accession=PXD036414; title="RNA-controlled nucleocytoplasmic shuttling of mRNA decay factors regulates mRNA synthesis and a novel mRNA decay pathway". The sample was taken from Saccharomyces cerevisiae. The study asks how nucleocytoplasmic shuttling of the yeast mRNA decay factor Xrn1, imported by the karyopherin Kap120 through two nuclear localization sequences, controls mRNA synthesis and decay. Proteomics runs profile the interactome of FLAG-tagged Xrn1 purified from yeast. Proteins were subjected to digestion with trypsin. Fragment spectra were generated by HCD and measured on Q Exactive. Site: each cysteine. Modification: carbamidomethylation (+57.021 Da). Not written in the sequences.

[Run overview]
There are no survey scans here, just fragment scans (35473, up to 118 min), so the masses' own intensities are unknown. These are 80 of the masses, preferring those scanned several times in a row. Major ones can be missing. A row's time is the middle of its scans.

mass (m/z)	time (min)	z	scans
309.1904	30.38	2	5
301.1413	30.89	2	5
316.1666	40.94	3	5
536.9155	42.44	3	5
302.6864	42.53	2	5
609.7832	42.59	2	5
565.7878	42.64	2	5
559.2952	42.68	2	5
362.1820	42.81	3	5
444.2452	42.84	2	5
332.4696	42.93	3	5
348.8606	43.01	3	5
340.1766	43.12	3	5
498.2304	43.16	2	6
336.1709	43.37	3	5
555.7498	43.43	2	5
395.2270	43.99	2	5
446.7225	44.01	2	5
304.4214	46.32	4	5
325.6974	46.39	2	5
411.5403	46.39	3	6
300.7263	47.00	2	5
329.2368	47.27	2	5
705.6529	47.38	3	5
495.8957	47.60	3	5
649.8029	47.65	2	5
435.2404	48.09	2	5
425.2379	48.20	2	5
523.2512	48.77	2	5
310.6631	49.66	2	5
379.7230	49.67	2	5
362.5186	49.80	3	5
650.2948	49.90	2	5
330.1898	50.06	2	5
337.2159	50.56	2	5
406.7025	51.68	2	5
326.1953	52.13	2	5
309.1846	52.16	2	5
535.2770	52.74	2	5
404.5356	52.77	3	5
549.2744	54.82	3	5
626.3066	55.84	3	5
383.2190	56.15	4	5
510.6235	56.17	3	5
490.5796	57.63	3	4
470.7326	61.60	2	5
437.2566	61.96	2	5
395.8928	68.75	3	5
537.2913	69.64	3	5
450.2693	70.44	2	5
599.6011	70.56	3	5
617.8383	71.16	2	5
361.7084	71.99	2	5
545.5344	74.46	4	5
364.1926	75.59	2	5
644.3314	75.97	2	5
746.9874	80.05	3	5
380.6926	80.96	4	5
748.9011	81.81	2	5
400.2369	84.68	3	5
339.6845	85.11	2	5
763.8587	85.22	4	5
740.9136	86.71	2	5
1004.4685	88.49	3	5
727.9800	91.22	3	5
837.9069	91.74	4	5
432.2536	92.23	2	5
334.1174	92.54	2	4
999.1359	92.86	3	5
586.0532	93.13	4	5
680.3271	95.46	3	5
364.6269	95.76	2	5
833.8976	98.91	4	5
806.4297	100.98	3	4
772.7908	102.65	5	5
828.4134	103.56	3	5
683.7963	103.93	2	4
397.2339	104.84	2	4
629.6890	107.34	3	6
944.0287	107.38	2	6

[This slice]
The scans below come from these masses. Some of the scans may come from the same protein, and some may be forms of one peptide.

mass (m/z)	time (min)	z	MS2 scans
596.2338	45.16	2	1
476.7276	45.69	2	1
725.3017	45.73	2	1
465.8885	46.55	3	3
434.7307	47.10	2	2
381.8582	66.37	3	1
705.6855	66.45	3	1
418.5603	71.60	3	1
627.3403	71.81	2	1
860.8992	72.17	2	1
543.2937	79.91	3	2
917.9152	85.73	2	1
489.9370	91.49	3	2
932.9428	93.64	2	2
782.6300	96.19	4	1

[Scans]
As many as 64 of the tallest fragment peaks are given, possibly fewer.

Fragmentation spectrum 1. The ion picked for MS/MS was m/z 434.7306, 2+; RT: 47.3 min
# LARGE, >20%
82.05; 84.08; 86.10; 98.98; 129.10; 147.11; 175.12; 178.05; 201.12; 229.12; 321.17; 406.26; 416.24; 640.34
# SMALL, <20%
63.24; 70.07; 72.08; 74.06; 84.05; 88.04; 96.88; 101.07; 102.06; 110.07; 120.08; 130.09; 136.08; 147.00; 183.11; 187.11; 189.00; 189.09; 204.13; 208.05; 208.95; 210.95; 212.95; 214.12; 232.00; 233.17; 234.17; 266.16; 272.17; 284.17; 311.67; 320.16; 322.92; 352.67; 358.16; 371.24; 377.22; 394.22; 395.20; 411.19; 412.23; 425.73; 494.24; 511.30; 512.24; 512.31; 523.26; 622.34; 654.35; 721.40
Annotation: 147.11 -> y1; 284.17 -> y2; 412.23 -> y3; 511.30 -> y4; 640.34 -> y5; 377.22 -> y6^2+; 229.12 -> b2; 358.16 -> b3; 129.10 -> y1-H2O; 130.09 -> y1-NH3; 266.16 -> y2-H2O; 394.22 -> y3-H2O; 395.20 -> y3-NH3; 622.34 -> y5-H2O; 311.67 -> y5-H2O^2+; 88.04 -> a1; 201.12 -> a2; 425.73 -> precursor-H2O^2+; 494.24 -> EVQH internal; 72.08 -> V immonium; 84.05 -> E-H2O immonium; 84.08 -> K-NH3 immonium; 86.10 -> L/I immonium; 101.07 -> Q immonium; 102.06 -> E immonium; 110.07 -> H immonium
Sequence: DLEVQHK
Match confidence: firm, 99%
From: Pre-rRNA-processing protein ESF1 (ESF1, Q06344)

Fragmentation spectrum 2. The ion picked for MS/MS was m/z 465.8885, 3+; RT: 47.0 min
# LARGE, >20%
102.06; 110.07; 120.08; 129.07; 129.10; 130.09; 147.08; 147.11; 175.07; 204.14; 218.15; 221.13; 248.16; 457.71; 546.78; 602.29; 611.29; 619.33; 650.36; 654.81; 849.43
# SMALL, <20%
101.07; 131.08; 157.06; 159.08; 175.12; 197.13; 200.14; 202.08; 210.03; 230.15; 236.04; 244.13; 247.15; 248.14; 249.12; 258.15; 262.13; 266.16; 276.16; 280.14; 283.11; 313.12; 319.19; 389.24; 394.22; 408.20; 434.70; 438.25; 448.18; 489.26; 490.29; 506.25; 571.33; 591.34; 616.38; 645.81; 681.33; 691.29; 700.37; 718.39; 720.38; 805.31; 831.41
Annotation: 147.11 -> y1; 276.16 -> y2; 389.24 -> y3; 490.29 -> y4; 591.34 -> y5; 720.38 -> y6; 849.43 -> y7; 489.26 -> y8^2+; 546.78 -> y9^2+; 611.29 -> y10^2+; 654.81 -> y11^2+; 175.07 -> b2; 805.31 -> b7; 129.10 -> y1-H2O; 130.09 -> y1-NH3; 258.15 -> y2-H2O; 831.41 -> y7-H2O; 602.29 -> y10-H2O^2+; 645.81 -> y11-H2O^2+; 157.06 -> b2-H2O; 147.08 -> a2; 102.06 -> E immonium
Sequence: SSEDKEETTIEK
Match confidence: firm, 99%
From: Pre-rRNA-processing protein ESF1 (ESF1, Q06344)

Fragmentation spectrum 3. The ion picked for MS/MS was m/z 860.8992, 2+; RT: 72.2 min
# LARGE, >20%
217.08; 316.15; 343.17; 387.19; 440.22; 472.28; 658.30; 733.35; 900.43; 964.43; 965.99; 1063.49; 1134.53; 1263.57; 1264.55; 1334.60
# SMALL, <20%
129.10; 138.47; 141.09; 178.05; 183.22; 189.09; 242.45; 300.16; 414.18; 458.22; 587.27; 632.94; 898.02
Annotation: 472.28 -> y4; 964.43 -> y8; 1063.49 -> y9; 1134.53 -> y10; 1263.57 -> y11; 1334.60 -> y12; 217.08 -> b2; 316.15 -> b3; 387.19 -> b4; 458.22 -> b5; 587.27 -> b6; 658.30 -> b7; 129.10 -> y1-H2O; 440.22 -> b5-H2O; 189.09 -> a2
Sequence: SEVAAEAVCAM[Oxidation]NPDLK
Match confidence: firm, 99%
From: Ubiquitin-activating enzyme E1 1 (UBA1, P22515)

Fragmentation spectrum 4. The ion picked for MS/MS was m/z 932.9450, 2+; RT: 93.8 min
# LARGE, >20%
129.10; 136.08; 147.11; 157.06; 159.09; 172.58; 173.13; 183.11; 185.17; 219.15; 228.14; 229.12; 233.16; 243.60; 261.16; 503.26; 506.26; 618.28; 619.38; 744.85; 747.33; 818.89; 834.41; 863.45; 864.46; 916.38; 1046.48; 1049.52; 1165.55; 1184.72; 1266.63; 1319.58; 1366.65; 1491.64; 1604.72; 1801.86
Annotation: 147.11 -> y1; 503.26 -> y5; 618.28 -> y6; 747.33 -> y7; 1046.48 -> y9; 1491.64 -> y13; 261.16 -> b2; 1604.72 -> b14; 129.10 -> y1-H2O; 916.38 -> y8-NH3; 233.16 -> a2; 159.09 -> W immonium
Sequence: IFIDDSQIWEDGQGNK
Match confidence: firm, 99%
From: DNA-directed RNA polymerase I subunit RPA135 (RPA135, P22138)

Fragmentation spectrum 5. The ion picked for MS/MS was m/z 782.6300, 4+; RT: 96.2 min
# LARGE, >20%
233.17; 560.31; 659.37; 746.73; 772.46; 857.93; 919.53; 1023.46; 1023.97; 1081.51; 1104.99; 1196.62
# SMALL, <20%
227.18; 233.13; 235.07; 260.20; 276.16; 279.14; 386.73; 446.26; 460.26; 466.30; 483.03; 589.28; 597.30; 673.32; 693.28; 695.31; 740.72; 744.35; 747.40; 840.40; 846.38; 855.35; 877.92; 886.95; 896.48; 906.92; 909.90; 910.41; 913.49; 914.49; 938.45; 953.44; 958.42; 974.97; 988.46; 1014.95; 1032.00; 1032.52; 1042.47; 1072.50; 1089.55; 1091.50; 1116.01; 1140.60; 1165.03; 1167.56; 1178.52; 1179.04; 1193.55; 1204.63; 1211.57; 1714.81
Annotation: 276.16 -> y2; 446.26 -> y4; 560.31 -> y5; 659.37 -> y6; 772.46 -> y7; 386.73 -> y7^2+; 919.53 -> y8; 460.26 -> y8^2+; 235.07 -> b2; 744.35 -> b12^2+; 909.90 -> b15^2+; 1023.46 -> b18^2+; 1104.99 -> b19^2+; 1178.52 -> b20^2+; 673.32 -> b6-CH4SO; 1014.95 -> b18-NH3^2+; 1023.97 -> b18^2+ isotope
Sequence: M[Oxidation]SPYELVQHKEESDEIGGYFIVNGIEK
Match confidence: good, 90%
From: DNA-directed RNA polymerase I subunit RPA135 (RPA135, P22138)

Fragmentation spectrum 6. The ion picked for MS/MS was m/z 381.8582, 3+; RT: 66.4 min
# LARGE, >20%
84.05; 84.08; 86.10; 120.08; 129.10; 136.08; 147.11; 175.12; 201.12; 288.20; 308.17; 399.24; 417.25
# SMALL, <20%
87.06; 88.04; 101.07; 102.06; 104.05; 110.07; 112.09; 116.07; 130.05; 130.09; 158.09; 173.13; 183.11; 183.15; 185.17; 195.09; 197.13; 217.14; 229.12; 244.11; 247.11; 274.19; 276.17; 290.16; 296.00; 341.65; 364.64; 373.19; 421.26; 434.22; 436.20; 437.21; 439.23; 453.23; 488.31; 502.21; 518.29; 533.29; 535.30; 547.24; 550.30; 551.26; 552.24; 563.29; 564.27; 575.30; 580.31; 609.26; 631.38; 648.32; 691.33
Annotation: 175.12 -> y1; 274.19 -> y2; 421.26 -> y3; 535.30 -> y4; 195.09 -> b2; 308.17 -> b3; 437.21 -> b4; 552.24 -> b5; 609.26 -> b6; 158.09 -> y1-NH3; 575.30 -> y5-NH3; 290.16 -> b3-H2O; 84.05 -> E-H2O immonium; 86.10 -> L/I immonium; 87.06 -> N immonium; 88.04 -> D immonium; 102.06 -> E immonium; 110.07 -> H immonium; 112.09 -> R-NH3 immonium; 120.08 -> F immonium
Sequence: HGLEDGNFVR
Match confidence: firm, 99%
From: Ubiquitin-activating enzyme E1 1 (UBA1, P22515)

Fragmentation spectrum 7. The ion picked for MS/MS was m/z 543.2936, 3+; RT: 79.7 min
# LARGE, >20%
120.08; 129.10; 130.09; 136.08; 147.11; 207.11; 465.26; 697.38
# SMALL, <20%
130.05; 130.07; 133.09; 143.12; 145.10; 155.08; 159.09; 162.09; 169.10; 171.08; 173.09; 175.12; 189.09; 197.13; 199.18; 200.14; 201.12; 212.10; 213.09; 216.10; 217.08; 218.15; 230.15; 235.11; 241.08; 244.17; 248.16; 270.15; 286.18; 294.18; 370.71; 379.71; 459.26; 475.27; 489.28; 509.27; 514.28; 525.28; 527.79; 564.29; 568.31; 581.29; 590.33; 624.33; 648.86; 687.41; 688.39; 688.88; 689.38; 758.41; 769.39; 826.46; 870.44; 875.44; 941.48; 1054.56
Annotation: 147.11 -> y1; 218.15 -> y2; 475.27 -> y4; 689.38 -> y6; 826.46 -> y7; 941.48 -> y8; 1054.56 -> y9; 527.79 -> y9^2+; 648.86 -> y11^2+; 697.38 -> y12^2+; 465.26 -> y12^3+; 514.28 -> y13^3+; 235.11 -> b2; 129.10 -> y1-H2O; 130.09 -> y1-NH3; 200.14 -> y2-H2O; 201.12 -> y2-NH3; 688.39 -> y12-H2O^2+; 688.88 -> y12-NH3^2+; 207.11 -> a2; 212.10 -> PN internal; 286.18 -> TIA internal; 568.31 -> PNKID internal; 120.08 -> F immonium; 159.09 -> W immonium
Sequence: SFPNKIDHTIAWAK
Match confidence: firm, 99%
From: Ubiquitin-activating enzyme E1 1 (UBA1, P22515)

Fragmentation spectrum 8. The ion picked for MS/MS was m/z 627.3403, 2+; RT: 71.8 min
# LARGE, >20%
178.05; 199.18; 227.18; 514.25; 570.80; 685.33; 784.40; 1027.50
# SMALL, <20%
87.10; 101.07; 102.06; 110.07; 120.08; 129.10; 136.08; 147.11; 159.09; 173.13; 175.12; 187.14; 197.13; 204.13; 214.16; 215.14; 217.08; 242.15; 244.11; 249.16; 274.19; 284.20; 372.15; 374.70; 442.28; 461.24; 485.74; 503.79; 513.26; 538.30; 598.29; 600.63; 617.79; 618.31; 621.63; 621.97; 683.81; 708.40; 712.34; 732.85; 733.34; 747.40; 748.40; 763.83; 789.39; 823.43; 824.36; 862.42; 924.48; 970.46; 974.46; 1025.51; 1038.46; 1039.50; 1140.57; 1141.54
Annotation: 147.11 -> y1; 204.13 -> y2; 461.24 -> y4; 598.29 -> y5; 685.33 -> y6; 784.40 -> y7; 970.46 -> y8; 485.74 -> y8^2+; 1027.50 -> y9; 514.25 -> y9^2+; 1140.57 -> y10; 570.80 -> y10^2+; 227.18 -> b2; 284.20 -> b3; 129.10 -> y1-H2O; 199.18 -> a2; 244.11 -> GW internal; 101.07 -> Q immonium; 102.06 -> E immonium; 110.07 -> H immonium; 159.09 -> W immonium
Sequence: IIGWVSHEQGK
Match confidence: good, 90%
From: DNA-directed RNA polymerase I subunit RPA135 (RPA135, P22138)

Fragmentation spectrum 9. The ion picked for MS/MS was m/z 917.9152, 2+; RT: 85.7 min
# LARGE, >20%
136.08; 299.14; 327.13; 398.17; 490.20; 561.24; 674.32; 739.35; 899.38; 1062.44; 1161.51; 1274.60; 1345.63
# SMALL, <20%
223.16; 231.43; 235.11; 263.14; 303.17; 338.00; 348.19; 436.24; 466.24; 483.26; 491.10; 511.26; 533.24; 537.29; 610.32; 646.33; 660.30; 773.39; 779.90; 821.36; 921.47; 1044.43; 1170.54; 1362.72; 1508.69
Annotation: 436.24 -> y4; 537.29 -> y5; 739.35 -> y7; 899.38 -> y8; 1062.44 -> y9; 1161.51 -> y10; 1274.60 -> y11; 1345.63 -> y12; 1508.69 -> y13; 327.13 -> b2; 490.20 -> b3; 561.24 -> b4; 674.32 -> b5; 773.39 -> b6; 1044.43 -> y9-H2O; 299.14 -> a2; 533.24 -> a4; 646.33 -> a5; 235.11 -> YA internal; 263.14 -> VY internal; 348.19 -> YAI internal; 398.17 -> YYA internal; 511.26 -> YYAI internal; 136.08 -> Y immonium
Sequence: YYYAIVYCSDTTTSK
Match confidence: firm, 99%
From: Pre-rRNA-processing protein ESF1 (ESF1, Q06344)

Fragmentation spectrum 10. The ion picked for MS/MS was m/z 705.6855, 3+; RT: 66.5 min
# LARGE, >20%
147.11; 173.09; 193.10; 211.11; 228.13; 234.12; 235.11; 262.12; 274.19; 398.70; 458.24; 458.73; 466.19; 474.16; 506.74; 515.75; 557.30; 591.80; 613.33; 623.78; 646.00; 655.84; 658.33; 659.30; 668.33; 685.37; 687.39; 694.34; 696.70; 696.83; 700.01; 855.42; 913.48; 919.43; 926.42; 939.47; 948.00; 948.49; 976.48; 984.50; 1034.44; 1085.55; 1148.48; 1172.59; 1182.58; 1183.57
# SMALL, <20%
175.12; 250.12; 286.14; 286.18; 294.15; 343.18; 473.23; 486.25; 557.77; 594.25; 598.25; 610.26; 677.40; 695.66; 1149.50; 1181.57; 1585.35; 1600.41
Annotation: 147.11 -> y1; 557.30 -> y5; 685.37 -> y6; 984.50 -> y9; 1085.55 -> y10; 1172.59 -> y11; 668.33 -> b5; 398.70 -> b6^2+; 515.75 -> b8^2+; 623.78 -> b10^2+; 659.30 -> b11^2+; 926.42 -> b7-NH3; 506.74 -> b8-H2O^2+; 250.12 -> a2; 700.01 -> precursor-NH3^3+
Sequence: NYRPHQFSTDALQHSSVK
Match confidence: firm, 99%
From: Pre-rRNA-processing protein ESF1 (ESF1, Q06344)

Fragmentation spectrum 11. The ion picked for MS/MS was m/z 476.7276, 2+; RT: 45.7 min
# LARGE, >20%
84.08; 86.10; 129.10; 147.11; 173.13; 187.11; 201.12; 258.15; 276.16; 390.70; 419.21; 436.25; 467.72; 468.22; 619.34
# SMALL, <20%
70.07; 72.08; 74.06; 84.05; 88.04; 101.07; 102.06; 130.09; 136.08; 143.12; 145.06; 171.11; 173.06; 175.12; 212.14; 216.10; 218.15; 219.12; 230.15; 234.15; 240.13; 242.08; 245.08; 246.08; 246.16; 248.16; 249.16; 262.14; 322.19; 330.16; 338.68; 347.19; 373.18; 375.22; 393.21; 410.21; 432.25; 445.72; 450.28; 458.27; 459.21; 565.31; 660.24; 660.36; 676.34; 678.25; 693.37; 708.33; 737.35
Annotation: 175.12 -> y1; 322.19 -> y2; 450.28 -> y3; 565.31 -> y4; 693.37 -> y5; 347.19 -> y5^2+; 390.70 -> y6^2+; 419.21 -> y7^2+; 173.06 -> b2; 676.34 -> y5-NH3; 338.68 -> y5-NH3^2+; 410.21 -> y7-H2O^2+; 242.08 -> b3-H2O; 88.04 -> a1; 145.06 -> a2; 467.72 -> precursor-H2O^2+; 468.22 -> precursor-NH3^2+; 84.05 -> Q-NH3 immonium; 84.08 -> K-NH3 immonium; 101.07 -> Q immonium
Sequence: DGSQDKFR
Match confidence: firm, 99%
From: DNA-directed RNA polymerase I subunit RPA135 (RPA135, P22138)

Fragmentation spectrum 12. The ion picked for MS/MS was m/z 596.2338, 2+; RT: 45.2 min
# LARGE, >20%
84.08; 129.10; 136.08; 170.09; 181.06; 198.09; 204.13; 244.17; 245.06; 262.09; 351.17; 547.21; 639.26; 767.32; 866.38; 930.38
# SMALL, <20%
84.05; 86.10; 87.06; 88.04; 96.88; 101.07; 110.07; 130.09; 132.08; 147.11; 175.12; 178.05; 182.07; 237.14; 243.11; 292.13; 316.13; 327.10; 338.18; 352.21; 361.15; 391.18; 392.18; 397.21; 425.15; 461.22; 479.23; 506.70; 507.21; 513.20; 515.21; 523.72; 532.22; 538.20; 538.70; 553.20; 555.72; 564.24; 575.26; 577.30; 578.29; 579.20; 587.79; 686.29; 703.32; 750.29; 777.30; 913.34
Annotation: 147.11 -> y1; 204.13 -> y2; 351.17 -> y3; 479.23 -> y4; 639.26 -> y5; 767.32 -> y6; 930.38 -> y7; 262.09 -> b2; 425.15 -> b3; 553.20 -> b4; 129.10 -> y1-H2O; 130.09 -> y1-NH3; 461.22 -> y4-H2O; 575.26 -> y5-CH4SO; 703.32 -> y6-CH4SO; 750.29 -> y6-NH3; 866.38 -> y7-CH4SO; 913.34 -> y7-NH3; 198.09 -> b2-CH4SO; 245.06 -> b2-NH3; 361.15 -> b3-CH4SO; 777.30 -> b6-CH4SO; 87.06 -> a1; 564.24 -> precursor-CH4SO^2+; 84.05 -> Q-NH3 immonium; 84.08 -> K-NH3 immonium; 101.07 -> Q immonium; 136.08 -> Y immonium
Sequence: NM[Oxidation]YQCQM[Oxidation]GK
Match confidence: firm, 99%
From: DNA-directed RNA polymerase I subunit RPA135 (RPA135, P22138)

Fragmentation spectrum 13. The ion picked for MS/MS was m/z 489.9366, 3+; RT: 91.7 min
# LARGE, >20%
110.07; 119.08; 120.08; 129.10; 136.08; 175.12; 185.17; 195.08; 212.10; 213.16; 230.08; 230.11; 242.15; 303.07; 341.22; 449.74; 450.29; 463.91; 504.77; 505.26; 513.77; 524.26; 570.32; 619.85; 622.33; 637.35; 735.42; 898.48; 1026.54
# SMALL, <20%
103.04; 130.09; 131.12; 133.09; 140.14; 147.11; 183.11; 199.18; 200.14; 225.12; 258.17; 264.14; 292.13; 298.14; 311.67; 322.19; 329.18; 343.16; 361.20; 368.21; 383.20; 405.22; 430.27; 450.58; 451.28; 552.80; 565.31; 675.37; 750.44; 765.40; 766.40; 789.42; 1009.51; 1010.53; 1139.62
Annotation: 175.12 -> y1; 322.19 -> y2; 450.29 -> y3; 565.31 -> y4; 622.33 -> y5; 311.67 -> y5^2+; 735.42 -> y6; 368.21 -> y6^2+; 898.48 -> y7; 449.74 -> y7^2+; 1026.54 -> y8; 513.77 -> y8^2+; 1139.62 -> y9; 619.85 -> y10^2+; 230.11 -> b2; 329.18 -> b3; 1009.51 -> y8-NH3; 504.77 -> y8-H2O^2+; 505.26 -> y8-NH3^2+; 675.37 -> y11-NH3^2+; 212.10 -> b2-H2O; 185.17 -> VL-CO internal; 213.16 -> VL internal; 242.15 -> LQ internal; 264.14 -> QY-CO internal; 292.13 -> QY internal; 341.22 -> QVL internal; 405.22 -> LQY internal; 120.08 -> F immonium; 136.08 -> Y immonium
Sequence: TQVLQYLGDKFR
Match confidence: firm, 99%
From: DNA-directed RNA polymerase I subunit RPA135 (RPA135, P22138)

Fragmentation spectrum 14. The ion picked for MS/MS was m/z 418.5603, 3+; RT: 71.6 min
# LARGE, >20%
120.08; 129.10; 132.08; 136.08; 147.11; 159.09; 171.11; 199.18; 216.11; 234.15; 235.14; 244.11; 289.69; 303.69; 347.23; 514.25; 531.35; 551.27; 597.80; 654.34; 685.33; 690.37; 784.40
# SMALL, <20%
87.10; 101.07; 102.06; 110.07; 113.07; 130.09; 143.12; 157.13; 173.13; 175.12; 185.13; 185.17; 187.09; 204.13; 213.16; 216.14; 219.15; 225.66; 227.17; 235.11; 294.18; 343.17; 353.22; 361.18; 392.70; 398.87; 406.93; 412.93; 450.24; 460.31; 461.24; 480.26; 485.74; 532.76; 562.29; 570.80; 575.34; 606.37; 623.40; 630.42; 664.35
The same neutral mass as scan 8, at another charge and at about the same time. Shared peaks include that scan's y1, y2, y4, y6, y7, y8^2+, y9^2+ and y10^2+.
Annotation: 147.11 -> y1; 204.13 -> y2; 461.24 -> y4; 685.33 -> y6; 343.17 -> y6^2+; 784.40 -> y7; 392.70 -> y7^2+; 485.74 -> y8^2+; 514.25 -> y9^2+; 570.80 -> y10^2+; 227.17 -> b2; 129.10 -> y1-H2O; 130.09 -> y1-NH3; 199.18 -> a2; 101.07 -> Q immonium; 102.06 -> E immonium; 110.07 -> H immonium; 159.09 -> W immonium
Sequence: IIGWVSHEQGK
Match confidence: firm, 99%
From: DNA-directed RNA polymerase I subunit RPA135 (RPA135, P22138)
Likely co-fragmented peptide: KRPLQVALLSK, charge 3, m/z 418.28; its peaks: 234.15 -> y2; 347.23 -> y3; 460.31 -> y4; 531.35 -> y5; 623.40 -> b5; 630.42 -> y6

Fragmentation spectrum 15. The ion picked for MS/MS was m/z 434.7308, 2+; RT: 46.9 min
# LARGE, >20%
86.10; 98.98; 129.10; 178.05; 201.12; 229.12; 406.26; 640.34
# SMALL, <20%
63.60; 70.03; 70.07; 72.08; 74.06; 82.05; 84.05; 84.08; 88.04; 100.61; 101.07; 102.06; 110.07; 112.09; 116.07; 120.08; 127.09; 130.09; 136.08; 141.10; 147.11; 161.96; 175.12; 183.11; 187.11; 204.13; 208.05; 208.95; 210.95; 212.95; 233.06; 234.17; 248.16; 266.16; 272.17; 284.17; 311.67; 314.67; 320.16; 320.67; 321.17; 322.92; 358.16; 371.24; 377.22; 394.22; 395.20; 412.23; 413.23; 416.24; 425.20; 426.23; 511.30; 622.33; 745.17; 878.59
Same precursor as scan 1 and at about the same time. Shared peaks include that scan's b2, b3, y1, y2, y3, y4, y5 and y6^2+.
Annotation: 147.11 -> y1; 284.17 -> y2; 412.23 -> y3; 511.30 -> y4; 640.34 -> y5; 320.67 -> y5^2+; 377.22 -> y6^2+; 229.12 -> b2; 358.16 -> b3; 129.10 -> y1-H2O; 130.09 -> y1-NH3; 266.16 -> y2-H2O; 395.20 -> y3-NH3; 622.33 -> y5-H2O; 311.67 -> y5-H2O^2+; 88.04 -> a1; 201.12 -> a2; 72.08 -> V immonium; 84.05 -> E-H2O immonium; 84.08 -> K-NH3 immonium; 86.10 -> L/I immonium; 101.07 -> Q immonium; 102.06 -> E immonium; 110.07 -> H immonium
Sequence: DLEVQHK
Match confidence: firm, 99%
From: Pre-rRNA-processing protein ESF1 (ESF1, Q06344)

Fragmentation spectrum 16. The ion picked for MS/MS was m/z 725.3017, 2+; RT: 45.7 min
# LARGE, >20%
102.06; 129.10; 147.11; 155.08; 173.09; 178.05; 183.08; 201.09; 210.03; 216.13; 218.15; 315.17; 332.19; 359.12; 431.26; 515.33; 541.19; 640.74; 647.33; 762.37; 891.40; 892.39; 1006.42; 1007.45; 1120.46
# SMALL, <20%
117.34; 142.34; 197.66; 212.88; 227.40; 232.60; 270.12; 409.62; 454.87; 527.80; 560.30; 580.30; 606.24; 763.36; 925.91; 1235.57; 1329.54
Annotation: 147.11 -> y1; 218.15 -> y2; 332.19 -> y3; 431.26 -> y4; 560.30 -> y5; 647.33 -> y6; 762.37 -> y7; 891.40 -> y8; 1006.42 -> y9; 1120.46 -> y10; 201.09 -> b2; 129.10 -> y1-H2O; 315.17 -> y3-NH3; 183.08 -> b2-H2O; 541.19 -> b5-H2O; 102.06 -> a1; 173.09 -> a2; 359.12 -> END internal
Sequence: EAENDEDSEVNAK
Match confidence: firm, 99%
From: Pre-rRNA-processing protein ESF1 (ESF1, Q06344)

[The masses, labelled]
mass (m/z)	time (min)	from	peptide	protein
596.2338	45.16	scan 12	NM[Oxidation]YQCQM[Oxidation]GK	RPA135
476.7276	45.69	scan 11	DGSQDKFR	RPA135
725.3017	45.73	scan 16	EAENDEDSEVNAK	ESF1
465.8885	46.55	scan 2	SSEDKEETTIEK	ESF1
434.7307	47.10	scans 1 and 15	DLEVQHK	ESF1
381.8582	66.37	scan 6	HGLEDGNFVR	UBA1
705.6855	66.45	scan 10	NYRPHQFSTDALQHSSVK	ESF1
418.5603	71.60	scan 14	IIGWVSHEQGK	RPA135
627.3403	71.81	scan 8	IIGWVSHEQGK	RPA135
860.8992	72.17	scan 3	SEVAAEAVCAM[Oxidation]NPDLK	UBA1
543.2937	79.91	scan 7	SFPNKIDHTIAWAK	UBA1
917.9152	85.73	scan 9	YYYAIVYCSDTTTSK	ESF1
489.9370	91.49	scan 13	TQVLQYLGDKFR	RPA135
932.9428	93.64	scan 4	IFIDDSQIWEDGQGNK	RPA135
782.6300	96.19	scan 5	M[Oxidation]SPYELVQHKEESDEIGGYFIVNGIEK	RPA135

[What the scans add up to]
- Scans 1, 2, 9, 10, 15 and 16: 5 peptides of Pre-rRNA-processing protein ESF1 (ESF1, Q06344). These scans cover residues 44-50, 79-91, 259-273, 316-333 and 424-435 of its 628 residues.
- Scans 3, 6 and 7: 3 peptides of Ubiquitin-activating enzyme E1 1 (UBA1, P22515). These scans cover residues 203-212, 495-510 and 604-617 of its 1024 residues.
- Scans 4, 5, 8, 11, 12, 13 and 14: 6 peptides of DNA-directed RNA polymerase I subunit RPA135 (RPA135, P22138). These scans cover residues 175-201, 324-335, 365-372, 592-602, 715-723 and 1151-1166 of its 1203 residues.